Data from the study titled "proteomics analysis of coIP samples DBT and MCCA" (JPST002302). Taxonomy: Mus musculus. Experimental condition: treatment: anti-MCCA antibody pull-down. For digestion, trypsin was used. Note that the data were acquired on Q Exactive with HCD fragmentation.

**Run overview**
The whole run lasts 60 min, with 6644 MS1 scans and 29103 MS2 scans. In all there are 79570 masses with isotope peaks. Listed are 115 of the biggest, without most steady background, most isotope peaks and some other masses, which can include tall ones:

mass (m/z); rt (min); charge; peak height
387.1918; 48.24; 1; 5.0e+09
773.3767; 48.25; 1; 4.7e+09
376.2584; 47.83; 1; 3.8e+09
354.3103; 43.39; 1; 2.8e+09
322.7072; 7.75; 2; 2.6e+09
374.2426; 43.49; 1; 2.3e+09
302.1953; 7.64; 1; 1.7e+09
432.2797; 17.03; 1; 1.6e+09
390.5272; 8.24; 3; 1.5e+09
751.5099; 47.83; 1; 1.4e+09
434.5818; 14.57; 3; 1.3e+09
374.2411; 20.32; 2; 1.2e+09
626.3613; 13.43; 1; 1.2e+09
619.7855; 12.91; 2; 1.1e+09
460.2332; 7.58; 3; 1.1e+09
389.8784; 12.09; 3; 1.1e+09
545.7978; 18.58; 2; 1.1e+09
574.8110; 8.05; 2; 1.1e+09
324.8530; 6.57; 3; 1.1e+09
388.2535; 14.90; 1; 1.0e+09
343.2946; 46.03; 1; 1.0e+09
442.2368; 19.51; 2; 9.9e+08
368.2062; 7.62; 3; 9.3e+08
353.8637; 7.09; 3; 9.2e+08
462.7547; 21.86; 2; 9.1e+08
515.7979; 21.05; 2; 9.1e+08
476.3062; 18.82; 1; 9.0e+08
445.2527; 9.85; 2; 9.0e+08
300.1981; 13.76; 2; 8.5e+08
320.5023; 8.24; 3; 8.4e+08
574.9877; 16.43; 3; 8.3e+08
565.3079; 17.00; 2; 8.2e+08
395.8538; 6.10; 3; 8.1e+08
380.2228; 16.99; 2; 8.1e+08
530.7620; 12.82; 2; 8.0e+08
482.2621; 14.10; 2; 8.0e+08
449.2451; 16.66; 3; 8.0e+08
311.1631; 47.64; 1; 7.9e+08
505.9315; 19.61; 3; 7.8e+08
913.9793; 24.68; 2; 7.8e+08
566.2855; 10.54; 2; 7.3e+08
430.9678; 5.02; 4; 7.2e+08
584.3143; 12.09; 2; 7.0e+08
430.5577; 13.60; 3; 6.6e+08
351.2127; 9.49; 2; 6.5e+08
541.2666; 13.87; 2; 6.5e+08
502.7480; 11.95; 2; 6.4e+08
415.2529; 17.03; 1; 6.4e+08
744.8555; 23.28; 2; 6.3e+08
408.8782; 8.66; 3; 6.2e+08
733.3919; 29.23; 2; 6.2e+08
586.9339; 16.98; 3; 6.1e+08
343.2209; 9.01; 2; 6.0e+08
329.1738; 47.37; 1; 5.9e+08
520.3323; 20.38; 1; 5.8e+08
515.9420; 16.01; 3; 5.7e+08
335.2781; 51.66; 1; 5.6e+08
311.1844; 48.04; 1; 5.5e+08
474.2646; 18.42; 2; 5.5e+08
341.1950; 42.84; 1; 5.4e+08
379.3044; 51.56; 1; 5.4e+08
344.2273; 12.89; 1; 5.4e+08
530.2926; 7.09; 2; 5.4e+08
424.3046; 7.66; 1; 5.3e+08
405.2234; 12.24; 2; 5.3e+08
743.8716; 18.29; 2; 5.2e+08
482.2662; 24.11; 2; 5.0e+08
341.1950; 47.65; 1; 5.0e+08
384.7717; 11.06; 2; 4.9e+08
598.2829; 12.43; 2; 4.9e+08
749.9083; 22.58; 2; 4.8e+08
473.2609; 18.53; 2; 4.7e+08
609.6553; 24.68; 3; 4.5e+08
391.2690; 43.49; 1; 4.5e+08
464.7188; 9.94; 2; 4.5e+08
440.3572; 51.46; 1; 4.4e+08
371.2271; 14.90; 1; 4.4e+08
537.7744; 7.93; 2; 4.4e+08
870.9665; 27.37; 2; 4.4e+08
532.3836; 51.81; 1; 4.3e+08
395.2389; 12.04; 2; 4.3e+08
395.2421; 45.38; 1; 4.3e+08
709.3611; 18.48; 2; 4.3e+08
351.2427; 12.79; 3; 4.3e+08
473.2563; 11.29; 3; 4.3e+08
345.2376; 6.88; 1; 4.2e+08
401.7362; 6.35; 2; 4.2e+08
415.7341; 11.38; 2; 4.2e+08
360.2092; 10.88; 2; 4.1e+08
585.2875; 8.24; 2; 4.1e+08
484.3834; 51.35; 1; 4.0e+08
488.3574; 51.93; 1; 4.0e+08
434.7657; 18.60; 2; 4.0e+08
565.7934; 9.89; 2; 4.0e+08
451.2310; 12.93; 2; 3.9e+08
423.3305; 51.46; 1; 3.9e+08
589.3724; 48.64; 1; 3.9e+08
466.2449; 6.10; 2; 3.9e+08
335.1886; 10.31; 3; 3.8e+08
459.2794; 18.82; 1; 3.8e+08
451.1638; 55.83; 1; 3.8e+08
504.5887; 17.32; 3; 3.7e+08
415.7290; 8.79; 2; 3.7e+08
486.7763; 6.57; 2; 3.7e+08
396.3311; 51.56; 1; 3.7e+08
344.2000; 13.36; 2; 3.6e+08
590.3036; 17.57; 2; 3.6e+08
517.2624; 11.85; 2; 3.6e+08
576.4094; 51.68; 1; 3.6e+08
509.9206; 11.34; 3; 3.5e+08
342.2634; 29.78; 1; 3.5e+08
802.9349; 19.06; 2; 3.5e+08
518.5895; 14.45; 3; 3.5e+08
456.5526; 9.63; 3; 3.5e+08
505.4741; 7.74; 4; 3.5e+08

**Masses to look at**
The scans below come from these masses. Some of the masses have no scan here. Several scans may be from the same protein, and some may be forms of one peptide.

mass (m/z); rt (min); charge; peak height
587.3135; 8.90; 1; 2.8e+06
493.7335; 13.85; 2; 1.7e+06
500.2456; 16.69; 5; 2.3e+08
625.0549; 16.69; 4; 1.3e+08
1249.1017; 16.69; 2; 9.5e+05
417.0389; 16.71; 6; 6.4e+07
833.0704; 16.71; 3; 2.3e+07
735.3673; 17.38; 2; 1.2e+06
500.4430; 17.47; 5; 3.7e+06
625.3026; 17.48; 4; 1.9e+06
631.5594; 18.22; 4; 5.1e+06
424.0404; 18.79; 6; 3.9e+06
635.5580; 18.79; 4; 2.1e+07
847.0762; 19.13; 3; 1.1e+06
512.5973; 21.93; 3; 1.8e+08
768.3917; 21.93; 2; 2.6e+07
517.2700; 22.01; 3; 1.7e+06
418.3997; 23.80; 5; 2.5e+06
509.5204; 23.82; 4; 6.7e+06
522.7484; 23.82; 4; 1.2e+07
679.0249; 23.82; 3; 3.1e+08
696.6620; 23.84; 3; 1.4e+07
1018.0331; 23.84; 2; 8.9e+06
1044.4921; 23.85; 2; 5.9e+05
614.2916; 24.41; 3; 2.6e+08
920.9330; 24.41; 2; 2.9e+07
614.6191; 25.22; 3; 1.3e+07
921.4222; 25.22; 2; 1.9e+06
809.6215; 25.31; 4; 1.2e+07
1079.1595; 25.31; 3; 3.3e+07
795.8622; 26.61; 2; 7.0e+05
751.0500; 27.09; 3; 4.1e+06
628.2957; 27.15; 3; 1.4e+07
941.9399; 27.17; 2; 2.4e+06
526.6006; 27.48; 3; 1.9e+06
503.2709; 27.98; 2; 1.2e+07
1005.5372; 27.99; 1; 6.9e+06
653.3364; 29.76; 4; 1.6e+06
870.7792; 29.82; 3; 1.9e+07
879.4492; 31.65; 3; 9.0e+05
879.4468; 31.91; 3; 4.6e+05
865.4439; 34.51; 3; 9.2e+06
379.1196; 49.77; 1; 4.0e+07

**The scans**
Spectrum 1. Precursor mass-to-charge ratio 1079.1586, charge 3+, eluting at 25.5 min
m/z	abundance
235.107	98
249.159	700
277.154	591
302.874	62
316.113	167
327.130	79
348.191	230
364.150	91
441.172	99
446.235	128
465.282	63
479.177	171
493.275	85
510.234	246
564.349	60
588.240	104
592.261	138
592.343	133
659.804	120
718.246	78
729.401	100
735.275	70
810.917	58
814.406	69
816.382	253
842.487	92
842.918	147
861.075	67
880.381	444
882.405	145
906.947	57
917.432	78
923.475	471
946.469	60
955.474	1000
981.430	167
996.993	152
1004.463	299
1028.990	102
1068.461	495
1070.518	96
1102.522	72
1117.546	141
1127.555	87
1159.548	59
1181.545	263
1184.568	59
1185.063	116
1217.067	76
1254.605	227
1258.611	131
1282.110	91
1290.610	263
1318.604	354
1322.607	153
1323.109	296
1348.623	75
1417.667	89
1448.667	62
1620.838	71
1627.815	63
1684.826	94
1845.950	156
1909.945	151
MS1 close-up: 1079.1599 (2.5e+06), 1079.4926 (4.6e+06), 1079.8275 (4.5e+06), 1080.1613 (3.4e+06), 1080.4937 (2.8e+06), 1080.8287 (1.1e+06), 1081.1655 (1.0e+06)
Fragment assignments: 955.474 y19 2+; 249.159 a2; 277.154 b2; 1068.461 y10; 923.475 y19-CH4SO 2+; 880.381 y8; 1318.604 y12; 1004.463 y10-CH4SO; 1323.109 y25 2+ isotope; 1181.545 y11; 1290.610 y25-CH4SO 2+; 816.382 y8-CH4SO; 510.234 y4; 348.191 b3; 1254.605 y12-CH4SO; 479.177 int(YAED); 981.430 y9; 316.113 int(AED); 1845.950 y19-CH4SO; 1322.607 y25 2+; 996.993 y20-CH4SO 2+; 1909.945 y19; 842.918 y16 2+; 1117.546 y11-CH4SO; 592.261 b5; 446.235 y4-CH4SO; 659.804 y12 2+; 588.240 int(PDNNF); 1028.990 y20 2+; 441.172 int(PDNN); 235.107 int(YA); 1684.826 y16; 364.150 int(YAE); 1417.667 y13; 1127.555 y22-CH4SO 2+; 493.275 int(PGAGPL); 327.130 int(PDN); 917.432 y9-CH4SO; 1102.522 y21 2+; 1620.838 y16-CH4SO; 735.275 int(PDNNFM(ox)); 814.406 y15 2+; 1627.815 y15; 946.469 y19-H2O 2+; 1159.548 y22 2+; 810.917 y16-CH4SO 2+; 906.947 y18 2+
Candidate: IYAEDPDNNFM(ox)PGAGPLVHLSTPSADM(ox)STR - 0.99

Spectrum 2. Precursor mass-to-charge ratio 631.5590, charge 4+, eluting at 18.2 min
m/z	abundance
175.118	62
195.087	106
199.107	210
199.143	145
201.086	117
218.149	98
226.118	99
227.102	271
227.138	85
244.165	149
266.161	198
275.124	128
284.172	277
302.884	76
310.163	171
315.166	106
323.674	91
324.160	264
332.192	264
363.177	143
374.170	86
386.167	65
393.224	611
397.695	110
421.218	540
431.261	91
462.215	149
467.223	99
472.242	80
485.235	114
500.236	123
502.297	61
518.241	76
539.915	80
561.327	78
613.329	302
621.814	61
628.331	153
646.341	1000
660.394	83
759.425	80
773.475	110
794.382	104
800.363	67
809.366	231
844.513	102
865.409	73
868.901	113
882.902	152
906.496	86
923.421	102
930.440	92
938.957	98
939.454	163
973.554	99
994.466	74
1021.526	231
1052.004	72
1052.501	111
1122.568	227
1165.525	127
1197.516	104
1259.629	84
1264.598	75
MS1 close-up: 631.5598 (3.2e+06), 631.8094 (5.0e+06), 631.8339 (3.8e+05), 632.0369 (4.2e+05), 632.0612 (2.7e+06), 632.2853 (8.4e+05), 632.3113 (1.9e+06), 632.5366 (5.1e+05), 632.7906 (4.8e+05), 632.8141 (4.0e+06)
Fragment assignments: 646.341 y5; 393.224 a4; 421.218 b4; 284.172 y2; 227.102 int(PE); 324.160 b6 2+; 809.366 b15 2+; 1021.526 y8; 1122.568 y9; 199.107 int(PE-CO); 266.161 y2-H2O; 939.454 y16 2+ isotope; 882.902 b16 2+; 462.215 b8 2+; 199.143 a2; 363.177 int(PQH); 275.124 int(HH); 1165.525 b11; 500.236 int(PQHH); 201.086 int(EA); 1052.501 b19 2+ isotope; 397.695 b7 2+; 195.087 int(GH); 794.382 b7; 923.421 b8; 226.118 int(PQ); 938.957 y16 2+; 930.440 b17-H2O 2+; 323.674 y5 2+; 374.170 int(PEF); 906.496 y7; 227.138 b2; 1259.629 y10; 539.915 b15 3+; 759.425 y6; 1264.598 b12; 994.466 b9; 1052.004 b19 2+; 800.363 b15-H2O 2+
Candidate: (+26)-LSGHPEFEAGNVHTDFIPQHHK - 0.80 / other - 0.20

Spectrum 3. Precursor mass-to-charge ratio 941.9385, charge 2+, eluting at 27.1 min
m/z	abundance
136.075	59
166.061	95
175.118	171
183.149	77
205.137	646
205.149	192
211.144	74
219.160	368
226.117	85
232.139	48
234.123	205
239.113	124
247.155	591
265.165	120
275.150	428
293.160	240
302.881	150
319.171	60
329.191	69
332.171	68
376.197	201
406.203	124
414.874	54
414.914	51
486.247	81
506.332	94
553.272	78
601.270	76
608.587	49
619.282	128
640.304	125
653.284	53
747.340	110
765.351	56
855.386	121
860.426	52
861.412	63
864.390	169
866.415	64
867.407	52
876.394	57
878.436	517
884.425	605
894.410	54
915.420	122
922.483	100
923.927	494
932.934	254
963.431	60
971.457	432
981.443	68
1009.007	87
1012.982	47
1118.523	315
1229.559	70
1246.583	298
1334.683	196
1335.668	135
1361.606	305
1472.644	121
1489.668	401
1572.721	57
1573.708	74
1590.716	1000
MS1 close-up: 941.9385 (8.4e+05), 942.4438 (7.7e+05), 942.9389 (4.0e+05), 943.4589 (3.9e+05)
Fragment assignments: 1590.716 y14; 884.425 y8; 971.457 y9; 275.150 b2-H2O; 1489.668 y13; 1118.523 y10; 1361.606 y12; 1246.583 y11; 932.934 prec-H2O 2+; 293.160 b2; 376.197 b3-H2O; 175.118 y1; 864.390 y15 2+; 619.282 b5-H2O; 640.304 y6; 406.203 y4; 239.113 int(HT); 1472.644 y13-NH3; 855.386 y15-H2O 2+; 265.165 a2; 747.340 b6-H2O; 553.272 y5; 1229.559 y11-NH3; 981.443 b8-H2O; 866.415 y8-H2O; 319.171 y3; 765.351 b6; 894.410 b7-H2O; 232.139 y2
Candidate: (ac)-LHTQDQFSPFSFSSGR - 0.90

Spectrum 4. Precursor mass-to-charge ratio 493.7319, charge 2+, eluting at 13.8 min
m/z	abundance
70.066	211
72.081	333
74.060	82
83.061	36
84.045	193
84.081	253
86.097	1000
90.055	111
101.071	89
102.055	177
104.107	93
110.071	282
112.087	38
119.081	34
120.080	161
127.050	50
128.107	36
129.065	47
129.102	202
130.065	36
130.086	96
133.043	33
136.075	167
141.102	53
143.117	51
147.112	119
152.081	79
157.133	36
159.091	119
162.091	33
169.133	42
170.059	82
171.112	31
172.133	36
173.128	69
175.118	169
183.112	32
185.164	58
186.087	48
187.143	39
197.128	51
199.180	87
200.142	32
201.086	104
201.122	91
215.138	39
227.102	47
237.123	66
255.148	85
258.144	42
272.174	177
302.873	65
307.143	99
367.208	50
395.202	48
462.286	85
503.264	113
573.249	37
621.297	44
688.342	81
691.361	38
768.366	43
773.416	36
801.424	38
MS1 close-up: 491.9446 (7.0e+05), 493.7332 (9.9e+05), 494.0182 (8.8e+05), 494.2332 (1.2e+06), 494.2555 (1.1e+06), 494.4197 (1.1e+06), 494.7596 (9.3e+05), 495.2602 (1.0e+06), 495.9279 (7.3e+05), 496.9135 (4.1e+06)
Fragment assignments: 86.097 imm L/I; 110.071 imm H; 70.066 imm P; 84.045 imm E-H2O; 102.055 imm E; 120.080 imm F; 90.055 y1; 201.086 y2-H2O; 201.122 b2; 173.128 a2; 367.208 a4; 395.202 b4; 621.297 b6; 768.366 b7; 258.144 b3; 183.112 b2-H2O
Candidate: LSGHPEFEA - 0.75 / other - 0.25

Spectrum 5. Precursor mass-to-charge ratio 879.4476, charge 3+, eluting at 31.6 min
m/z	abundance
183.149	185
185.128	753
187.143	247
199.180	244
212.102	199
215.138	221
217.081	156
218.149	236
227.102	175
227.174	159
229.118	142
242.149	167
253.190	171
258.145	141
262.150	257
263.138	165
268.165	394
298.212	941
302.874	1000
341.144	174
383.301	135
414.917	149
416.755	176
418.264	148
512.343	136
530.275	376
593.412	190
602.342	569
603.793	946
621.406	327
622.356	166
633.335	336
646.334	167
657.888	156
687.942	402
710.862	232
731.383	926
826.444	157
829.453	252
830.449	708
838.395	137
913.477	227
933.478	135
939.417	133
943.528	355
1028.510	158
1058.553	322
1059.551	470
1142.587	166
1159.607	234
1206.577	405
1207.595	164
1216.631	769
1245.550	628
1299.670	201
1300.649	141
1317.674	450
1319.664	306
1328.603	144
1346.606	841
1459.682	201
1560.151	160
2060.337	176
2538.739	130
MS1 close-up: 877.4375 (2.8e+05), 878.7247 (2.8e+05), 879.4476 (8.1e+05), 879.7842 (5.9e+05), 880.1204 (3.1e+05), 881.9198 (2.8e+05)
Fragment assignments: 603.793 b10 2+; 731.383 y5; 1216.631 y10; 830.449 y6; 602.342 y4; 1059.551 b9; 1317.674 y11; 1206.577 b10; 268.165 b2; 530.275 b9 2+; 943.528 y7; 633.335 b5; 1058.553 y8; 1319.664 b11; 829.453 b7; 187.143 int(IT-CO); 1159.607 y9; 710.862 b12 2+; 913.477 b8-NH3; 215.138 int(IT); 1299.670 y11-H2O; 242.149 int(QL); 1142.587 y9-NH3; 217.081 int(TD); 229.118 int(VE); 1300.649 y11-NH3; 838.395 b15-H2O 2+
Candidate: (+26)-LQVEHPVTEM(ox)ITGTDLVEWQLR - 0.75 / other - 0.25

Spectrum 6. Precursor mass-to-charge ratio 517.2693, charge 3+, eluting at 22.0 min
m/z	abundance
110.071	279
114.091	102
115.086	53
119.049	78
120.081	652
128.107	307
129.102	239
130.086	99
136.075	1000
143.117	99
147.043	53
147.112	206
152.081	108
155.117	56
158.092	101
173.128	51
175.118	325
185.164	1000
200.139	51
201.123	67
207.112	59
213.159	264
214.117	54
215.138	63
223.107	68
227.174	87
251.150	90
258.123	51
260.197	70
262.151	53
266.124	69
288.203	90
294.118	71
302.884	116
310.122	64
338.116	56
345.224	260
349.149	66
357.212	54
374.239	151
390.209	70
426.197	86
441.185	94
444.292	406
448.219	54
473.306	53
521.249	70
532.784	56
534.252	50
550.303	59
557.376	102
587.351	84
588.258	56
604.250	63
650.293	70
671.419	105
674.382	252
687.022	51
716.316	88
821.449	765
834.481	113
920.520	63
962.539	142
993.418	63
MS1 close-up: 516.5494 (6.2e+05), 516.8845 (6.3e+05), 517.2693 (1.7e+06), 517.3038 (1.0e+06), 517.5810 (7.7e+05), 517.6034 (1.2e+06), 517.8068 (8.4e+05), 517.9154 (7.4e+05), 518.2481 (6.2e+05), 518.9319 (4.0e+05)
Fragment assignments: 136.075 imm Y; 444.292 y4; 175.118 y1; 110.071 imm H; 345.224 y3; 962.539 y8; 834.481 y7; 671.419 y6; 557.376 y5; 158.092 y1-NH3; 288.203 y2; 716.316 b5; 310.122 a2; 993.418 b7; 550.303 y9 2+; 338.116 b2; 588.258 b4
Candidate: YC(pam)LHQYNIVGLR - 0.75 / other - 0.25

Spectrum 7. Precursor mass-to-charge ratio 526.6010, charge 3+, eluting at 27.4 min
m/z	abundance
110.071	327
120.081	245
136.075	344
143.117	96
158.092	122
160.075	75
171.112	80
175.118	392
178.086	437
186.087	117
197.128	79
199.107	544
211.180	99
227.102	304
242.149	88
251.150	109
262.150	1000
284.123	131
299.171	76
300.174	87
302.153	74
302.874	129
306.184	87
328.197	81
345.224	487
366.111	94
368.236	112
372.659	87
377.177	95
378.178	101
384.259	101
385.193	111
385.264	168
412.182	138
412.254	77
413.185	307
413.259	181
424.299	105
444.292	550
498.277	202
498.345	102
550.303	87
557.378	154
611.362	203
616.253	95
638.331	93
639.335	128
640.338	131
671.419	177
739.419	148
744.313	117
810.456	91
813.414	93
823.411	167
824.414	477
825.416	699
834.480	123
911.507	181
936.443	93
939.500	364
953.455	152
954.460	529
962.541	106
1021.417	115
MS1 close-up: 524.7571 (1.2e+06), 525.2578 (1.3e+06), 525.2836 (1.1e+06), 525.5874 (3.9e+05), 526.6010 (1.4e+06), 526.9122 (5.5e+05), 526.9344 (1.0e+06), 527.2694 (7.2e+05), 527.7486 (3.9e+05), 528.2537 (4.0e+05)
Fragment assignments: 444.292 y4; 345.224 y3; 178.086 a1; 175.118 y1; 136.075 imm Y; 110.071 imm H; 671.419 y6; 557.378 y5; 834.480 y7; 158.092 y1-NH3; 744.313 b5; 1021.417 b7; 962.541 y8; 616.253 b4; 366.111 b2; 372.659 b5 2+; 550.303 y9 2+; 328.197 y3-NH3
Candidate: (ac)-YC(cam)LHQYNIVGLR - 0.85 / other - 0.15

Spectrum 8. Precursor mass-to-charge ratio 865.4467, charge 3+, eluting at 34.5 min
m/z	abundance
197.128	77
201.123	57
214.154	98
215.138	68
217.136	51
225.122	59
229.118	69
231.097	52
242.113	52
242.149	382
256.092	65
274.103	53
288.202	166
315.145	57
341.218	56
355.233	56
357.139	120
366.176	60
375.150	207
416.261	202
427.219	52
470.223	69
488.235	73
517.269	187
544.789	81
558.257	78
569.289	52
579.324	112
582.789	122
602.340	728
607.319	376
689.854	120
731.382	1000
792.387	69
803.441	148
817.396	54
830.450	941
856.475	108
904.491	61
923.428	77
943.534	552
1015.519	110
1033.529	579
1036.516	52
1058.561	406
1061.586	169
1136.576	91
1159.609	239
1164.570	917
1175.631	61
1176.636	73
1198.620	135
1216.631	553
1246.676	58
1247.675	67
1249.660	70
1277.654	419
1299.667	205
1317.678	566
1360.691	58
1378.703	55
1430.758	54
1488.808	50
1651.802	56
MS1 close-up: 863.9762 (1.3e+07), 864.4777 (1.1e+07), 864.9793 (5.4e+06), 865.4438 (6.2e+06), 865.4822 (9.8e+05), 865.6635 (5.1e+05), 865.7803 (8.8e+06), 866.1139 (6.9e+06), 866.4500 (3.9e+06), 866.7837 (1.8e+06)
Fragment assignments: 731.382 y5; 830.450 y6; 1164.570 b10; 602.340 y4; 1033.529 b9; 1317.678 y11; 1216.631 y10; 943.534 y7; 1277.654 b11; 1058.561 y8; 242.149 b2; 607.319 b5; 1159.609 y9; 375.150 int(TGTD); 1299.667 y11-H2O; 416.261 y3; 517.269 b9 2+; 288.202 y2; 803.441 b7; 1198.620 y10-H2O; 582.789 b10 2+; 689.854 b12 2+; 579.324 a5; 1015.519 b9-H2O; 214.154 a2; 1136.576 a10; 558.257 int(PVTEM); 197.128 int(PV); 1249.660 a11; 229.118 int(VE); 215.138 int(IT); 256.092 int(GTD-H2O); 904.491 b8; 366.176 int(VEH); 225.122 b2-NH3; 1360.691 b12-H2O; 201.123 int(VT); 315.145 int(WQ); 341.218 b3; 1651.802 b15; 1378.703 b12; 817.396 b15-H2O 2+; 1430.758 y12; 274.103 int(GTD); 427.219 int(PVTE); 231.097 int(TE)
Candidate: LQVEHPVTEMITGTDLVEWQLR - 0.99

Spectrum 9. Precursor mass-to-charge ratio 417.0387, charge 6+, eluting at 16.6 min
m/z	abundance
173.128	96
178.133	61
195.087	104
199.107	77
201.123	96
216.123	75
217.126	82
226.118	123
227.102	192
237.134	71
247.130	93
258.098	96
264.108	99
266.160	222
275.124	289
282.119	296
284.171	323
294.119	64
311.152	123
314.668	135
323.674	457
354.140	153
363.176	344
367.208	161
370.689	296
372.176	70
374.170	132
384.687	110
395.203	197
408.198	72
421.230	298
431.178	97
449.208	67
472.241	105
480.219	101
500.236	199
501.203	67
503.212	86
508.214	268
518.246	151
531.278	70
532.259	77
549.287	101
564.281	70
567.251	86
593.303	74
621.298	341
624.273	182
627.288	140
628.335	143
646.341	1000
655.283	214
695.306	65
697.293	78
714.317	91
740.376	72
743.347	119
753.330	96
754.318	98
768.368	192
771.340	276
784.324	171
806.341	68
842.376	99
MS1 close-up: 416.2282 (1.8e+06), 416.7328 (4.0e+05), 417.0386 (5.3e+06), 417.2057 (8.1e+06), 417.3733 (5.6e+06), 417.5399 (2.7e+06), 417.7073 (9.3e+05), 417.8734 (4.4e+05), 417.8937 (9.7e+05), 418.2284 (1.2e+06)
Fragment assignments: 646.341 y5; 323.674 y5 2+; 363.176 int(PQH); 621.298 b6; 284.171 y2; 421.230 y3; 282.119 int(SGH); 266.160 y2-H2O; 500.236 int(PQHH); 395.203 b4; 768.368 b7; 367.208 a4; 354.140 int(HTD); 374.170 int(PEF); 311.152 b6 2+; 384.687 b7 2+; 549.287 y4; 264.108 int(SGH-H2O); 173.128 a2; 201.123 b2; 503.212 int(PEFE); 532.259 y4-NH3; 593.303 a6; 740.376 a7; 408.198 int(GNVH); 531.278 y4-H2O; 449.208 b8 2+
Candidate: LSGHPEFEAGNVHTDFIPQHHK - 0.90

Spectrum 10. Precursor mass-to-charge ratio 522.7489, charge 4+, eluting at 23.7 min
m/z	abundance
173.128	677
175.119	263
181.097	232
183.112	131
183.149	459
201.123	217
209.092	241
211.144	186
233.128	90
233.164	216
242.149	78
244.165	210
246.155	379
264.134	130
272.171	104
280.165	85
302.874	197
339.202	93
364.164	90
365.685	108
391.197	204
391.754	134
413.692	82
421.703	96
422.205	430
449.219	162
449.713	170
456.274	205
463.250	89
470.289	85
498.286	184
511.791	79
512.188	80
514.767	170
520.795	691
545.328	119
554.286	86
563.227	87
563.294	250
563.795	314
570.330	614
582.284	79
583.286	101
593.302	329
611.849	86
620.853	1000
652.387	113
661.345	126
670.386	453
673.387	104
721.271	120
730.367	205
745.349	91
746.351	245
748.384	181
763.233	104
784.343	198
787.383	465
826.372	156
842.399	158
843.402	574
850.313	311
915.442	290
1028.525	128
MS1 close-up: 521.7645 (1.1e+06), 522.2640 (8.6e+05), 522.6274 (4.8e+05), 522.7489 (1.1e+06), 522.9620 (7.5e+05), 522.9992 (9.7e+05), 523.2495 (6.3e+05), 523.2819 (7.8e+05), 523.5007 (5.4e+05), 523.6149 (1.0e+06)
Fragment assignments: 787.383 y7; 183.149 a2; 246.155 y2; 593.302 y5; 563.795 y10 2+ isotope; 850.313 b7; 915.442 y8; 175.119 y1; 563.294 y10 2+; 730.367 y6; 211.144 b2; 514.767 y9 2+; 449.713 y8-NH3 2+; 449.219 y8-H2O 2+; 1028.525 y9; 721.271 b6; 365.685 y6 2+; 339.202 int(PLQ); 554.286 y10-H2O 2+
Candidate: IPLSQEEIPLQGHAFEAR + an iron(III) ion in place of three protons (+52.911 Da) (site open) - 0.90

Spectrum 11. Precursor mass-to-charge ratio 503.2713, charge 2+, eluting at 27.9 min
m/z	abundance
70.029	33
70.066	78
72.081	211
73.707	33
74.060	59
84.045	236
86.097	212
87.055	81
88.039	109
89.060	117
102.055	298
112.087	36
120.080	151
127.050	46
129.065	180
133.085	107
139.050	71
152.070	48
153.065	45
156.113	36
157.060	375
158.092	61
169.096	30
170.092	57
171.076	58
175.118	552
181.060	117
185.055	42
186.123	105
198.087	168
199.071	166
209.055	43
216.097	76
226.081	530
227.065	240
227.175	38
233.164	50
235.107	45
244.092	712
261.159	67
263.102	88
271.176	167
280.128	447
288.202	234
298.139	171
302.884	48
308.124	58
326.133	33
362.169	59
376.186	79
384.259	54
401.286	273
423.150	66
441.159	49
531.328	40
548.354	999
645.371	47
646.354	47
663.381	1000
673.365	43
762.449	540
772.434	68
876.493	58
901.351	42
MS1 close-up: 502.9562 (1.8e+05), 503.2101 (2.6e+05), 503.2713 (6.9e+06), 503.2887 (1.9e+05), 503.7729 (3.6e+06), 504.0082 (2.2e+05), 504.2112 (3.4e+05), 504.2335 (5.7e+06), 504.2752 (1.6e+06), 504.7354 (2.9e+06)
Fragment assignments: 663.381 y5; 548.354 y4; 244.092 b2; 175.118 y1; 762.449 y6; 226.081 b2-H2O; 102.055 a1; 401.286 y3; 227.065 b2-NH3; 288.202 y2; 86.097 imm L/I; 72.081 imm V; 271.176 y2-NH3; 120.080 imm F; 88.039 imm D; 263.102 int(DF); 87.055 imm N; 376.186 int(DFL); 216.097 a2; 261.159 int(FL); 158.092 y1-NH3; 362.169 int(VDF); 876.493 y7; 384.259 y3-NH3; 233.164 int(FL-CO); 441.159 b4-NH3; 646.354 y5-NH3; 645.371 y5-H2O; 235.107 int(DF-CO); 531.328 y4-NH3; 227.175 int(LL); 112.087 imm R-NH3; 326.133 b3-NH3
Candidate: (ac)-SNVDFLLR - 0.85 / other - 0.15

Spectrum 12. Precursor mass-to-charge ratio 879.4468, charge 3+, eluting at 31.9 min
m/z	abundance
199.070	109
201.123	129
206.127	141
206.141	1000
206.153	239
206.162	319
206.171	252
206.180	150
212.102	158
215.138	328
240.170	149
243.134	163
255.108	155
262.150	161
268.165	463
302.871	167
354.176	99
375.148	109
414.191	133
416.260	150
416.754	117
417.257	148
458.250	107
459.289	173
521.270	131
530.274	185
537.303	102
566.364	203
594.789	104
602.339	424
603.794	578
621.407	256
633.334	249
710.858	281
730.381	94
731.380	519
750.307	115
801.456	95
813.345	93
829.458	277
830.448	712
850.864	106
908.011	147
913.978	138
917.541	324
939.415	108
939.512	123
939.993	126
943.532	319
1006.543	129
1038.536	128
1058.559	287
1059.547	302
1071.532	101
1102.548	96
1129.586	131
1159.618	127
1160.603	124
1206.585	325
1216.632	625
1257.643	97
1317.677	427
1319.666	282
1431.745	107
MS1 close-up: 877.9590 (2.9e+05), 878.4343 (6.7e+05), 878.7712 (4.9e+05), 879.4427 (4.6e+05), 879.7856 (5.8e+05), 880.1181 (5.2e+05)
Compared with scan 8, this peptide measures about 42.00 Da heavier. The peaks in common include scan 8's y4, y5, y6, y7, y8, y9, y10 and y11. Moved by the same mass, divided by the ion's charge: scan 8's b10 to 1206.585, b10 2+ to 603.794, b11 to 1319.666, b12 2+ to 710.858.
Fragment assignments: 830.448 y6; 1216.632 y10; 603.794 b10 2+; 731.380 y5; 268.165 b2; 1317.677 y11; 602.339 y4; 215.138 int(IT); 1206.585 b10; 943.532 y7; 1059.547 b9; 1058.559 y8; 1319.666 b11; 710.858 b12 2+; 829.458 b7; 633.334 b5; 530.274 b9 2+; 416.260 y3; 240.170 a2; 521.270 b9-H2O 2+; 201.123 int(VT); 1159.618 y9; 375.148 int(TGTD); 594.789 b10-H2O 2+; 801.456 a7; 730.381 b6
Candidate: (+26)-LQVEHPVTEM(ox)ITGTDLVEWQLR - 0.80 / other - 0.20

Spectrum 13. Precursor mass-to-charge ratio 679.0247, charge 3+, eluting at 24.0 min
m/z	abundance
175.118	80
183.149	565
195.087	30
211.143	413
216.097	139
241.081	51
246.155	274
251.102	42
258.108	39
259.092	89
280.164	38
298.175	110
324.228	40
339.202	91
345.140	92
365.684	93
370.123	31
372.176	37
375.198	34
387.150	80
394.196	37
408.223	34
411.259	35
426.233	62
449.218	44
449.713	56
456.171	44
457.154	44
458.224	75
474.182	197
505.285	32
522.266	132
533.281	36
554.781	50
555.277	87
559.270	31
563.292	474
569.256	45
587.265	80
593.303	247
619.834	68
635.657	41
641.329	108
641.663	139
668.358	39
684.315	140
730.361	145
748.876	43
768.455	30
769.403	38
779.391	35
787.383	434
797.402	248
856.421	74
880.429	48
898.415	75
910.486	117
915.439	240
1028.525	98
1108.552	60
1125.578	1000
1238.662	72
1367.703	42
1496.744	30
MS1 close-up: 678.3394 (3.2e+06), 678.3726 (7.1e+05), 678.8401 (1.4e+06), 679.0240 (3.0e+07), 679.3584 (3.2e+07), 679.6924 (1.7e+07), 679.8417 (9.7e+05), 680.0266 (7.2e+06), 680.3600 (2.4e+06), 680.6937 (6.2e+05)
Compared with scan 10, this peptide measures about 52.91 Da lighter. Shared peaks include scan 10's y2, y5, y6, y6 2+, y7, y8, y9 and y10 2+. Moved by the same mass: that scan's b6 to 668.358, b7 to 797.402.
Fragment assignments: 1125.578 y10; 183.149 a2; 563.292 y10 2+; 787.383 y7; 211.143 b2; 246.155 y2; 797.402 b7; 593.303 y5; 915.439 y8; 474.182 int(SQEE); 730.361 y6; 684.315 int(PLSQEE); 216.097 int(SQ); 641.663 y17 3+ isotope; 522.266 y4; 910.486 b8; 298.175 int(PLS); 641.329 y17 3+; 1028.525 y9; 365.684 y6 2+; 345.140 int(SQE); 339.202 int(PLQ); 259.092 int(EE); 555.277 int(PLSQE); 175.118 y1; 387.150 int(QEE); 898.415 y8-NH3; 458.224 y8 2+; 856.421 y15 2+; 1238.662 y11; 619.834 y11 2+; 426.233 int(PLSQ); 1108.552 y10-NH3; 449.713 y8-NH3 2+; 241.081 int(EE-H2O); 554.781 y10-NH3 2+; 449.218 y8-H2O 2+; 748.876 y13 2+; 1367.703 y12; 324.228 b3; 668.358 b6; 258.108 int(QE); 280.164 int(PLS-H2O); 769.403 a7; 394.196 y7 2+; 372.176 int(EEI); 533.281 int(PLQGH); 779.391 b7-H2O; 411.259 b4; 375.198 y3; 195.087 int(GH); 1496.744 y13
Candidate: IPLSQEEIPLQGHAFEAR - 0.99

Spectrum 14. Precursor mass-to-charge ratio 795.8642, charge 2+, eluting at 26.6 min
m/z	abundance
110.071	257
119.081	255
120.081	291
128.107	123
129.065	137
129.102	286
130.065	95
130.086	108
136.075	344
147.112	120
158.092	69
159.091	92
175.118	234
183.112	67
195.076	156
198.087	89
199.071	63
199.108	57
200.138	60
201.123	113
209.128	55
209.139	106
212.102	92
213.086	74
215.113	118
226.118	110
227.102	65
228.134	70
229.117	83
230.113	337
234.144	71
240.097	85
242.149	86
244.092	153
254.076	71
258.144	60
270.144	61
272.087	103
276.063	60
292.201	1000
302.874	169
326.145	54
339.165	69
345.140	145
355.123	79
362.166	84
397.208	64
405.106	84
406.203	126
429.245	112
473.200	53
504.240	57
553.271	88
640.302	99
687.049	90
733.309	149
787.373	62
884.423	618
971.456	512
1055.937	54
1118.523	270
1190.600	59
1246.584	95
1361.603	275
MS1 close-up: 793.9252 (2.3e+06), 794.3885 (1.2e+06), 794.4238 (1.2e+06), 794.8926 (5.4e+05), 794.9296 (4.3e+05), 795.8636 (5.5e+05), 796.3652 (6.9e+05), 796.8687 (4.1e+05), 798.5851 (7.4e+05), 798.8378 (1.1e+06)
Compared with scan 3, the neutral mass is about 292.15 Da lighter. The peaks in common include that scan's y4, y5, y6, y8, y9, y10, y11 and y12. Moved by the same mass: scan 3's b6 to 473.200 (b4 here).
Fragment assignments: 884.423 y8; 971.456 y9; 230.113 b2; 120.081 imm F; 1361.603 y12; 1118.523 y10; 175.118 y1; 345.140 b3; 406.203 y4; 215.113 y2-NH3; 640.302 y6; 1246.584 y11; 212.102 b2-H2O; 553.271 y5; 213.086 b2-NH3; 158.092 y1-NH3; 787.373 y7; 473.200 b4
Candidate: TQDQFSPFSFSSGR - 0.99

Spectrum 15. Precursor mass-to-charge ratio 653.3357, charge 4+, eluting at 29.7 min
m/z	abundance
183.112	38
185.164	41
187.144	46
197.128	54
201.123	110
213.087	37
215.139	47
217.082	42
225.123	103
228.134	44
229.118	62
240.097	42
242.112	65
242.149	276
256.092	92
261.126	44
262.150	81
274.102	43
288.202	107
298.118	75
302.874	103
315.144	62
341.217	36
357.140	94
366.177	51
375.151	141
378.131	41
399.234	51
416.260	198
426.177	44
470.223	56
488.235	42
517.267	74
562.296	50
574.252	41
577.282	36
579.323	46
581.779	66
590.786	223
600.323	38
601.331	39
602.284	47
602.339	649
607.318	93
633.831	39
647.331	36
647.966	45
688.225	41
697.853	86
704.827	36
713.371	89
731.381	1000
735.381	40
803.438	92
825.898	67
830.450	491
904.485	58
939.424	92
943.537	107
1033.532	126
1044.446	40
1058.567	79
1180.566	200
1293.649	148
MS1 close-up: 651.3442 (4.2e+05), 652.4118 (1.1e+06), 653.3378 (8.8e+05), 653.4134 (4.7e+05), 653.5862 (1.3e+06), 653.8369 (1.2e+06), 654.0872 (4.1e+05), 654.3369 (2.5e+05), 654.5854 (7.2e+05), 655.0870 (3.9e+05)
Compared with scan 8, this peptide measures about 16.00 Da heavier. The peaks in common include that scan's b9 2+, y2, y3, y4, y5, y6, y7 and y8. Moved by the same mass, divided by the ion's charge: that scan's b10 to 1180.566, b10 2+ to 590.786, b11 to 1293.649, b12 2+ to 697.853.
Fragment assignments: 731.381 y5; 602.339 y4; 830.450 y6; 242.149 b2; 590.786 b10 2+; 1180.566 b10; 416.260 y3; 1293.649 b11; 375.151 int(TGTD); 1033.532 b9; 201.123 int(VT); 288.202 y2; 943.537 y7; 225.123 b2-NH3; 607.318 b5; 256.092 int(GTD-H2O); 803.438 b7; 713.371 y5-H2O; 697.853 b12 2+; 1058.567 y8; 517.267 b9 2+; 581.779 b10-H2O 2+; 229.118 int(VE); 315.144 int(WQ); 904.485 b8; 197.128 int(PV); 399.234 y3-NH3; 366.177 int(VEH); 215.139 int(IT); 187.144 int(IT-CO); 579.323 a5; 261.126 int(M(ox)I); 228.134 int(QV); 274.102 int(GTD); 217.082 int(TD); 574.252 int(PVTEM(ox)); 378.131 int(TEM(ox)); 183.112 int(VT-H2O); 341.217 b3; 647.331 b11 2+
Candidate: LQVEHPVTEM(ox)ITGTDLVEWQLR - 0.99

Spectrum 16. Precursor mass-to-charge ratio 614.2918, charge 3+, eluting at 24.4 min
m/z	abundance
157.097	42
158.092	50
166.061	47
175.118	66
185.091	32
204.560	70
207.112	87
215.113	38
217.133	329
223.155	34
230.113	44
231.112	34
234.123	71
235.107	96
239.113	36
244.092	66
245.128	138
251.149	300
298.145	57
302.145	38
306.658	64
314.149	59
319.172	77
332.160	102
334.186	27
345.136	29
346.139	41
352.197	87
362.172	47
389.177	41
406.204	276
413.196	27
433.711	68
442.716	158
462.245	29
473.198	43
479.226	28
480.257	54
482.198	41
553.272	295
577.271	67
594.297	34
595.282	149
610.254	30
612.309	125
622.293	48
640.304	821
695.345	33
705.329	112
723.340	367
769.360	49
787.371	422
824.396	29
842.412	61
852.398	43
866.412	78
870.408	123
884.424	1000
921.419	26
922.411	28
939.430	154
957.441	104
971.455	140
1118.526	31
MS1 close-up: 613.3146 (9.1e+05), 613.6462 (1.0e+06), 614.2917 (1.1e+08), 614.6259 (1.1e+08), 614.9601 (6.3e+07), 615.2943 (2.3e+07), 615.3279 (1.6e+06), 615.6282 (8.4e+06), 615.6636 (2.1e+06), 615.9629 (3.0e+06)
Compared with scan 3, this peptide measures about 42.01 Da lighter. Shared peaks include that scan's y1, y3, y4, y5, y6, y8, y9 and y10. Shifted by that mass: scan 3's b2 to 251.149, b6 to 723.340.
Fragment assignments: 884.424 y8; 640.304 y6; 787.371 y7; 723.340 b6; 217.133 int(PF-CO); 251.149 b2; 553.272 y5; 406.204 y4; 442.716 y8 2+; 939.430 b8-H2O; 595.282 b5; 971.455 y9; 245.128 int(PF); 870.408 b7; 705.329 b6-H2O; 957.441 b8; 332.160 int(FSP); 235.107 int(FS); 352.197 b3; 207.112 int(FS-CO); 866.412 y8-H2O; 319.172 y3; 433.711 y8-H2O 2+; 577.271 b5-H2O; 175.118 y1; 244.092 int(QD); 842.412 a7; 314.149 int(FSP-H2O); 298.145 b5 2+; 480.257 b4; 158.092 y1-NH3; 769.360 y7-H2O; 622.293 y6-H2O; 362.172 b6 2+; 230.113 int(TQ); 473.198 int(TQDQ); 852.398 b7-H2O; 157.097 int(SP-CO); 482.198 int(HTQD); 389.177 y4-NH3; 302.145 y3-NH3; 215.113 y2-NH3; 239.113 int(HT); 223.155 a2; 695.345 a6; 185.091 int(SP); 1118.526 y10; 462.245 b4-H2O; 479.226 b8 2+; 334.186 b3-H2O
Candidate: LHTQDQFSPFSFSSGR - 0.99

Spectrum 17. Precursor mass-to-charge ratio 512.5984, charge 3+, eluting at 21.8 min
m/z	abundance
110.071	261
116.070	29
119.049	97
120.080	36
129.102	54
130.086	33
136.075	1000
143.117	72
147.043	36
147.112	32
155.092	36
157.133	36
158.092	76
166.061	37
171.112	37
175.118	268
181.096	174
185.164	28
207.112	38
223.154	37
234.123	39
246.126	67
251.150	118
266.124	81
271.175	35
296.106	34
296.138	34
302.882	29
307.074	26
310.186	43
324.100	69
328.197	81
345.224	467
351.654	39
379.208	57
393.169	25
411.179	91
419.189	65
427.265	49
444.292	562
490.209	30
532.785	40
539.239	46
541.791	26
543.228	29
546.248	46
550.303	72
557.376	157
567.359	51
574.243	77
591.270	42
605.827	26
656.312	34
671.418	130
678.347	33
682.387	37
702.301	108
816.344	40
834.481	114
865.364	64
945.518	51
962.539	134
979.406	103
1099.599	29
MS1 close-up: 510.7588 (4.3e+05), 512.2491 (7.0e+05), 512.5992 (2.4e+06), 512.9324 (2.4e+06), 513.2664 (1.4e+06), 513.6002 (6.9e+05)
Relative to scan 7, this peptide measures about 42.01 Da lighter. The peaks in common include that scan's y1, y3, y4, y5, y6, y7, y8 and y9 2+. Shifted by that mass, divided by the ion's charge: scan 7's b2 to 324.100, b4 to 574.243, b5 to 702.301, b5 2+ to 351.654, b7 to 979.406.
Fragment assignments: 136.075 imm Y; 444.292 y4; 345.224 y3; 175.118 y1; 110.071 imm H; 557.376 y5; 962.539 y8; 671.418 y6; 251.150 int(LH); 834.481 y7; 702.301 b5; 979.406 b7; 411.179 int(C(cam)LH); 266.124 int(HQ); 328.197 y3-NH3; 574.243 b4; 158.092 y1-NH3; 550.303 y9 2+; 143.117 int(GL-CO); 324.100 b2; 865.364 b6; 379.208 int(LHQ); 945.518 y8-NH3; 427.265 y4-NH3; 546.248 a4; 539.239 int(C(cam)LHQ); 351.654 b5 2+; 223.154 int(LH-CO); 171.112 int(GL); 271.175 y2-NH3; 296.106 a2; 678.347 y11-NH3 2+; 490.209 b7 2+; 543.228 int(HQYN); 1099.599 y9; 541.791 y9-NH3 2+
Candidate: YC(cam)LHQYNIVGLR - 0.99

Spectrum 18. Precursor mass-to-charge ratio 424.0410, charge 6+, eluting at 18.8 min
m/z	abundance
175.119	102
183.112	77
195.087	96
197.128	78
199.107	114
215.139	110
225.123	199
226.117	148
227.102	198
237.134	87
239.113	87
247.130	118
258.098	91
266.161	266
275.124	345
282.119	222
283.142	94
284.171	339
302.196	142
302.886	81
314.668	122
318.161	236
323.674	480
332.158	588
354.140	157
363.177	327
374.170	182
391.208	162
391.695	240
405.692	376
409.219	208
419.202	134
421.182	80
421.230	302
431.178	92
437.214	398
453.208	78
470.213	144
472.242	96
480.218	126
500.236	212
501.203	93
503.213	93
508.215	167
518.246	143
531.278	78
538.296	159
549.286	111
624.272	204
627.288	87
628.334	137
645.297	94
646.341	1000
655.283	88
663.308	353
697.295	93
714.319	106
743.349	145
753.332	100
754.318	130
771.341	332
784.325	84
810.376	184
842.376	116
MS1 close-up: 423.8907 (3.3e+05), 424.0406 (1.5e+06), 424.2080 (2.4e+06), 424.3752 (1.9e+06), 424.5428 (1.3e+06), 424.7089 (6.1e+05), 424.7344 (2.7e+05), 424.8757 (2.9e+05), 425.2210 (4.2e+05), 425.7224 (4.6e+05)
Fragment assignments: 646.341 y5; 332.158 b6 2+; 323.674 y5 2+; 437.214 b4; 405.692 b7 2+; 663.308 b6; 275.124 int(HH); 284.171 y2; 363.177 int(PQH); 421.230 y3; 266.161 y2-H2O; 282.119 int(SGH); 500.236 int(PQHH); 409.219 a4; 225.123 b2-H2O; 227.102 int(PE); 810.376 b7; 374.170 int(PEF); 354.140 int(HTD); 226.117 int(PQ); 470.213 b8 2+; 419.202 b4-H2O; 247.130 int(HH-CO); 199.107 int(PE-CO); 549.286 y4; 215.139 a2; 195.087 int(GH); 645.297 b6-H2O; 503.213 int(PEFE); 237.134 int(VH); 239.113 int(HT); 421.182 int(GHPE); 531.278 y4-H2O; 453.208 int(VHTD)
Candidate: (ac)-LSGHPEFEAGNVHTDFIPQHHK - 0.40 / other - 0.60

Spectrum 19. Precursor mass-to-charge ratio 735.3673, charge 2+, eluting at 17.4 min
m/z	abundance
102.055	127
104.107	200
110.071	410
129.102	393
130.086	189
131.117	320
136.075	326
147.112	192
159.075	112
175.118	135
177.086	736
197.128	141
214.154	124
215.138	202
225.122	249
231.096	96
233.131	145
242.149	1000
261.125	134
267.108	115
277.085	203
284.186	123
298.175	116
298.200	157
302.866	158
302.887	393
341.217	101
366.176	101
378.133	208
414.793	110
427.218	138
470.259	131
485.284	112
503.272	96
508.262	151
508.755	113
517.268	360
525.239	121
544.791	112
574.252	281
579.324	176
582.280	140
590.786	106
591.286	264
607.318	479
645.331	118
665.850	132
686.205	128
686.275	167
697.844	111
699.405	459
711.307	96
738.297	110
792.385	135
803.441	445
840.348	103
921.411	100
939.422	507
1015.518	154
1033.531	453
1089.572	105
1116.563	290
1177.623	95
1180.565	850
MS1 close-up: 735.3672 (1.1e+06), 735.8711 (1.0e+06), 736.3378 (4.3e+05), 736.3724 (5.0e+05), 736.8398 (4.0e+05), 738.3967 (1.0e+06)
Against scan 15, this peptide measures about 1140.59 Da lighter. The peaks in common include that scan's b3, b5, b7, b9, b9 2+, b10, b10 2+ and b12 2+.
Fragment assignments: 242.149 b2; 1180.565 b10; 177.086 y2; 607.318 b5; 1033.531 b9; 803.441 b7; 110.071 imm H; 517.268 b9 2+; 1116.563 b10-CH4SO; 574.252 int(PVTEM(ox)); 225.122 b2-NH3; 378.133 int(TEM(ox)); 277.085 int(EM(ox)); 215.138 int(IT); 579.324 a5; 1015.518 b9-H2O; 508.262 b9-H2O 2+; 233.131 int(M(ox)I-CO); 197.128 int(PV); 427.218 int(PVTE); 261.125 int(M(ox)I); 470.259 b4; 102.055 imm E; 214.154 a2; 298.175 int(PVT); 267.108 int(EH); 508.755 b9-NH3 2+; 159.075 y2-H2O; 697.844 b12 2+; 590.786 b10 2+; 341.217 b3; 366.176 int(VEH); 231.096 int(TE)
Candidate: LQVEHPVTEM(ox)ITG - 0.99

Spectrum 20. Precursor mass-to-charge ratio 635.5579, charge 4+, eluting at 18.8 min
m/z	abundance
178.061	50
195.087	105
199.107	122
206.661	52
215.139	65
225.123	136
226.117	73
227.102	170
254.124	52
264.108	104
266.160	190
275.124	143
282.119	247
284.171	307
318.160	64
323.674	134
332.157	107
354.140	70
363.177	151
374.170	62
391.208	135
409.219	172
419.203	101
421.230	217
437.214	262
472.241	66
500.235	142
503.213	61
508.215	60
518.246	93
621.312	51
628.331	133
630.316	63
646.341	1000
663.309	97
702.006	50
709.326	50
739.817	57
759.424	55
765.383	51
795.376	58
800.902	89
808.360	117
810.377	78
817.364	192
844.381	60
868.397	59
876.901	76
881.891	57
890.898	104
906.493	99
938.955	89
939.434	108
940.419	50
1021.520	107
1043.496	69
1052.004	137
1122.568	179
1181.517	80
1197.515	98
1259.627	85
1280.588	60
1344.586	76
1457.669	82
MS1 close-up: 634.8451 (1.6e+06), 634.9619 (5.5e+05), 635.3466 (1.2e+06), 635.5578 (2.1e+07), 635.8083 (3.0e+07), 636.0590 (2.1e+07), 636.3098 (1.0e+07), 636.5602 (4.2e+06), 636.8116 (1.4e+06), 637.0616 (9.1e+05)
Compared with scan 9, the neutral mass is about 42.01 Da heavier. The peaks in common include scan 9's y2, y3, y5 and y5 2+. Shifted by that mass, divided by the ion's charge: that scan's b4 to 437.214, b6 to 663.309, b6 2+ to 332.157, b7 to 810.377.
Fragment assignments: 646.341 y5; 284.171 y2; 437.214 b4; 282.119 int(SGH); 421.230 y3; 817.364 b15 2+; 266.160 y2-H2O; 1122.568 y9; 409.219 a4; 227.102 int(PE); 363.177 int(PQH); 275.124 int(HH); 500.235 int(PQHH); 1052.004 y18 2+; 225.123 b2-H2O; 323.674 y5 2+; 199.107 int(PE-CO); 808.360 b15-H2O 2+; 332.157 b6 2+; 1021.520 y8; 195.087 int(GH); 890.898 b16 2+; 264.108 int(SGH-H2O); 419.203 b4-H2O; 906.493 y7; 663.309 b6; 800.902 y14 2+; 938.955 y16 2+; 1259.627 y10; 1181.517 b11; 810.377 b7; 226.117 int(PQ); 354.140 int(HTD); 1043.496 y18-NH3 2+; 215.139 a2; 630.316 y10 2+; 374.170 int(PEF); 503.213 int(PEFE); 1280.588 b12; 795.376 y21 3+; 881.891 b16-H2O 2+; 759.424 y6; 621.312 y10-H2O 2+; 765.383 y13 2+; 709.326 b13 2+
Candidate: (ac)-LSGHPEFEAGNVHTDFIPQHHK - 0.80 / other - 0.20

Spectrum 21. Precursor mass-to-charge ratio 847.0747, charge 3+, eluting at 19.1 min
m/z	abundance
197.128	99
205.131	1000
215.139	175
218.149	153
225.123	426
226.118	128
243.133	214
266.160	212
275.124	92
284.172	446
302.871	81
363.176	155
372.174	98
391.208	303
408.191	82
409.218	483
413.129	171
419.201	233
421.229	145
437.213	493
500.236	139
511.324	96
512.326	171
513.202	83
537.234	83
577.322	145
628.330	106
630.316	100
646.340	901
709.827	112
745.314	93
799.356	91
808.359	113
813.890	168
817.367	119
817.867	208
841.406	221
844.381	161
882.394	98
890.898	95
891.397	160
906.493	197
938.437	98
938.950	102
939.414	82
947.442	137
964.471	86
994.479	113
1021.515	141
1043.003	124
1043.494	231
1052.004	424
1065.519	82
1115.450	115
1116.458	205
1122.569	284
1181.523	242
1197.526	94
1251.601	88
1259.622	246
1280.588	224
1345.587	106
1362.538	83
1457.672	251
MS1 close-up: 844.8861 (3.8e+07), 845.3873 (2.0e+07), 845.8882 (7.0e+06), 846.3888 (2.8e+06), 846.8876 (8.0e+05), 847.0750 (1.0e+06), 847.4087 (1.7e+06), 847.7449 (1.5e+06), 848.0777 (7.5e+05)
Against scan 9, the neutral mass is about 42.01 Da heavier. The peaks in common include that scan's y2, y3 and y5. Moved by the same mass: scan 9's b2 to 243.133, b4 to 437.213.
Fragment assignments: 646.340 y5; 437.213 b4; 409.218 a4; 284.172 y2; 225.123 b2-H2O; 1052.004 y18 2+; 1122.569 y9; 1259.622 y10; 1181.523 b11; 419.201 b4-H2O; 1043.494 y18-NH3 2+; 1280.588 b12; 841.406 prec-NH3 3+; 243.133 b2; 266.160 y2-H2O; 817.867 b15 2+ isotope; 906.493 y7; 215.139 a2; 891.397 b16 2+ isotope; 363.176 int(PQH); 421.229 y3; 1021.515 y8; 500.236 int(PQHH); 947.442 b17 2+; 226.118 int(PQ); 1043.003 y18-H2O 2+; 817.367 b15 2+; 994.479 y17-H2O 2+; 808.359 b15-H2O 2+; 938.950 y16 2+; 630.316 y10 2+; 938.437 b17-H2O 2+; 890.898 b16 2+; 275.124 int(HH); 939.414 b8
Candidate: (ac)-LSGHPEFEAGNVHTDFIPQHHK - 0.80 / other - 0.20

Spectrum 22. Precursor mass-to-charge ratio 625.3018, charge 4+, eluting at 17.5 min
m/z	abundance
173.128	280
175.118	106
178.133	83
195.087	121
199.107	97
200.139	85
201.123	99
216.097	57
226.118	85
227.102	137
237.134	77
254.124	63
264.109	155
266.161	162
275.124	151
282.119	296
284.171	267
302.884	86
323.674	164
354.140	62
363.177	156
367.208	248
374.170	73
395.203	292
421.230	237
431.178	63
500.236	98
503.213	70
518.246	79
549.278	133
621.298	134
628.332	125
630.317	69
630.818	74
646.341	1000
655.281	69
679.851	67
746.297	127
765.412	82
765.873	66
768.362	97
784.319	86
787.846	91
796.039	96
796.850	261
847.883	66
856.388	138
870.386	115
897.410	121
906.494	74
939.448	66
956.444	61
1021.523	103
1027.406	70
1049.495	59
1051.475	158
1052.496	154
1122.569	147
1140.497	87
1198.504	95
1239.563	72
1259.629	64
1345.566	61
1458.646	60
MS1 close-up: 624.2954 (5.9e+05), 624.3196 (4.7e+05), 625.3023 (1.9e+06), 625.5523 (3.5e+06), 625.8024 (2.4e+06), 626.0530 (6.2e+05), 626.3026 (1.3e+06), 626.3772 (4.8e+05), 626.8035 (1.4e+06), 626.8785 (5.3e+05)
Against scan 9, the neutral mass is about 0.99 Da heavier. Shared peaks include that scan's b2, b4, b6, b7, y2, y3, y5 and y5 2+.
Fragment assignments: 646.341 y5; 282.119 int(SGH); 395.203 b4; 173.128 a2; 284.171 y2; 796.850 b15 2+; 367.208 a4; 421.230 y3; 323.674 y5 2+; 266.161 y2-H2O; 363.177 int(PQH); 264.109 int(SGH-H2O); 1052.496 y18 2+; 275.124 int(HH); 1122.569 y9; 227.102 int(PE); 621.298 b6; 195.087 int(GH); 897.410 b8; 870.386 b16 2+; 1021.523 y8; 201.123 b2; 500.236 int(PQHH); 199.107 int(PE-CO); 768.362 b7; 787.846 b15-H2O 2+; 1140.497 b11; 226.118 int(PQ); 237.134 int(VH); 630.818 y10 2+ isotope; 906.494 y7; 374.170 int(PEF); 1239.563 b12; 503.213 int(PEFE); 630.317 y10 2+; 679.851 y11 2+; 765.873 y13 2+; 939.448 y16 2+; 1259.629 y10; 354.140 int(HTD)
Candidate: LSGHPEFEAGN(deam)VHTDFIPQHHK - 0.98

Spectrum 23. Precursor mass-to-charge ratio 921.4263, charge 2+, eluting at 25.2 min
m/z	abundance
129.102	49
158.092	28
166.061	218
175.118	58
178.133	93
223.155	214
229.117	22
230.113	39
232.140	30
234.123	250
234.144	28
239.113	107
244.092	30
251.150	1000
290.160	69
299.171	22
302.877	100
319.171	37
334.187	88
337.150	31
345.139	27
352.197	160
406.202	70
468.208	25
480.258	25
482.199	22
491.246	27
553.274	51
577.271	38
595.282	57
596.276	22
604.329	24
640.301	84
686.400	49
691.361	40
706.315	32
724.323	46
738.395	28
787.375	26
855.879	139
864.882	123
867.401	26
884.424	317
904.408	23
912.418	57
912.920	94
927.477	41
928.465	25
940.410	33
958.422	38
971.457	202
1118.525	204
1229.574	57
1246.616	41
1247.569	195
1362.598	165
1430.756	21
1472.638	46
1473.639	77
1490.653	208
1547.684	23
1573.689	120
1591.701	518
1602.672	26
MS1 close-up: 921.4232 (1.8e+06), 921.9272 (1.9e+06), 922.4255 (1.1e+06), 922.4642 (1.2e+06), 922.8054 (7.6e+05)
Against scan 16, this peptide measures about 0.98 Da heavier. Shared peaks include scan 16's y3, y4, y5, y6, y7, y8, y9 and y10. Moved by the same mass: scan 16's b6 to 724.323, b8 to 958.422.
Fragment assignments: 251.150 b2; 1591.701 y14; 884.424 y8; 223.155 a2; 1490.653 y13; 1118.525 y10; 971.457 y9; 1247.569 y11; 1362.598 y12; 352.197 b3; 855.879 y15-H2O 2+; 864.882 y15 2+; 1573.689 y14-H2O; 239.113 int(HT); 912.920 prec-NH3 2+; 334.187 b3-H2O; 640.301 y6; 1473.639 y13-H2O isotope; 406.202 y4; 175.118 y1; 912.418 prec-H2O 2+; 595.282 b5; 553.274 y5; 1472.638 y13-H2O; 724.323 b6; 230.113 int(TQ); 577.271 b5-H2O; 958.422 b8; 319.171 y3; 940.410 b8-H2O; 706.315 b6-H2O; 244.092 int(QD); 232.140 y2; 158.092 y1-NH3; 345.139 int(TQD); 867.401 y8-NH3; 787.375 y7; 480.258 b4; 482.199 int(HTQD)
Candidate: LHTQDQ(deam)FSPFSFSSGR - 0.99

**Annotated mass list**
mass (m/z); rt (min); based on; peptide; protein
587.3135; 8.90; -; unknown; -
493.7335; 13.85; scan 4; LSGHPEFEA (uncertain); Mccc1, if the peptide is right
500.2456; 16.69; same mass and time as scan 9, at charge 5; LSGHPEFEAGNVHTDFIPQHHK; Mccc1
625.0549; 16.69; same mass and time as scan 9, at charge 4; LSGHPEFEAGNVHTDFIPQHHK; Mccc1
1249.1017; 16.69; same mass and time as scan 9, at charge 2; LSGHPEFEAGNVHTDFIPQHHK; Mccc1
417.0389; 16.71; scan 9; LSGHPEFEAGNVHTDFIPQHHK; Mccc1
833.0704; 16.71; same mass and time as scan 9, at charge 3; LSGHPEFEAGNVHTDFIPQHHK; Mccc1
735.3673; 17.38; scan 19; LQVEHPVTEM(ox)ITG; Mccc1
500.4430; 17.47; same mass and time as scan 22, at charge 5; LSGHPEFEAGN(deam)VHTDFIPQHHK; Mccc1
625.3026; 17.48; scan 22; LSGHPEFEAGN(deam)VHTDFIPQHHK; Mccc1
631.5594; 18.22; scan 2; (+26)-LSGHPEFEAGNVHTDFIPQHHK (uncertain); Mccc1, if the peptide is right
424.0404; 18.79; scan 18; (ac)-LSGHPEFEAGNVHTDFIPQHHK (only a guess); Mccc1, if the peptide is right
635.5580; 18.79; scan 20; (ac)-LSGHPEFEAGNVHTDFIPQHHK (uncertain); Mccc1, if the peptide is right
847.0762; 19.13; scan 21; (ac)-LSGHPEFEAGNVHTDFIPQHHK (uncertain); Mccc1, if the peptide is right
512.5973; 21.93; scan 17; YC(cam)LHQYNIVGLR; Mccc1
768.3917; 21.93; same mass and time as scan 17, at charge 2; YC(cam)LHQYNIVGLR; Mccc1
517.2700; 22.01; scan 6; YC(pam)LHQYNIVGLR (uncertain); Mccc1, if the peptide is right
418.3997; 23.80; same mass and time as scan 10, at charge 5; IPLSQEEIPLQGHAFEAR with an iron(III) ion in place of three protons (+52.911 Da) (unlocalised); Mccc1
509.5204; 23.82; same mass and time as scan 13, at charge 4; IPLSQEEIPLQGHAFEAR; Mccc1
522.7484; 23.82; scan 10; IPLSQEEIPLQGHAFEAR plus an iron(III) ion in place of three protons (+52.911 Da), site not determined; Mccc1
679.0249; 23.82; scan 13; IPLSQEEIPLQGHAFEAR; Mccc1
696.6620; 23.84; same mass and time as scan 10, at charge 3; IPLSQEEIPLQGHAFEAR, carrying an iron(III) ion in place of three protons (+52.911 Da) at an undetermined site; Mccc1
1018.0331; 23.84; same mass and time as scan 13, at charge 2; IPLSQEEIPLQGHAFEAR; Mccc1
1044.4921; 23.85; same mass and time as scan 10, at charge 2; IPLSQEEIPLQGHAFEAR plus an iron(III) ion in place of three protons (+52.911 Da), site not determined; Mccc1
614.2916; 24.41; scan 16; LHTQDQFSPFSFSSGR; Mccc1
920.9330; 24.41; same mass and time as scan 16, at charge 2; LHTQDQFSPFSFSSGR; Mccc1
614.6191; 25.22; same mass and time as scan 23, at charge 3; LHTQDQ(deam)FSPFSFSSGR; Mccc1
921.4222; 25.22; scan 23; LHTQDQ(deam)FSPFSFSSGR; Mccc1
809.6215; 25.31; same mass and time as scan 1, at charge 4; IYAEDPDNNFM(ox)PGAGPLVHLSTPSADM(ox)STR; Mccc1
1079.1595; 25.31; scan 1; IYAEDPDNNFM(ox)PGAGPLVHLSTPSADM(ox)STR; Mccc1
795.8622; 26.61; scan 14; TQDQFSPFSFSSGR; Mccc1
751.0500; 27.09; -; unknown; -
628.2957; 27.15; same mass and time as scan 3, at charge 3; (ac)-LHTQDQFSPFSFSSGR; Mccc1
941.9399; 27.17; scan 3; (ac)-LHTQDQFSPFSFSSGR; Mccc1
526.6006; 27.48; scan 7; (ac)-YC(cam)LHQYNIVGLR; Mccc1
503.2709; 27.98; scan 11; (ac)-SNVDFLLR; Mccc1
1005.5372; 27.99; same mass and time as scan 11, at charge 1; (ac)-SNVDFLLR; Mccc1
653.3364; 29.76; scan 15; LQVEHPVTEM(ox)ITGTDLVEWQLR; Mccc1
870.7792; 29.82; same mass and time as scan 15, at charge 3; LQVEHPVTEM(ox)ITGTDLVEWQLR; Mccc1
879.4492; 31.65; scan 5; (+26)-LQVEHPVTEM(ox)ITGTDLVEWQLR (uncertain); Mccc1, if the peptide is right
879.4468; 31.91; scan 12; (+26)-LQVEHPVTEM(ox)ITGTDLVEWQLR (uncertain); Mccc1, if the peptide is right
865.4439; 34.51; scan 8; LQVEHPVTEMITGTDLVEWQLR; Mccc1
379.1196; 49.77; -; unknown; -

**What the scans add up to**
- Scans 1, 3, 7, 8, 9, 10, 11, 13, 14, 15, 16, 17, 19, 22 and 23: 9 peptides of Methylcrotonoyl-CoA carboxylase subunit alpha, mitochondrial (Mccc1, Q99MR8). These scans cover residues 336-357, 364-411, 449-490 and 524-539 of its 717 residues. Scans 2, 4, 5, 6, 12, 18, 20 and 21 may belong here too.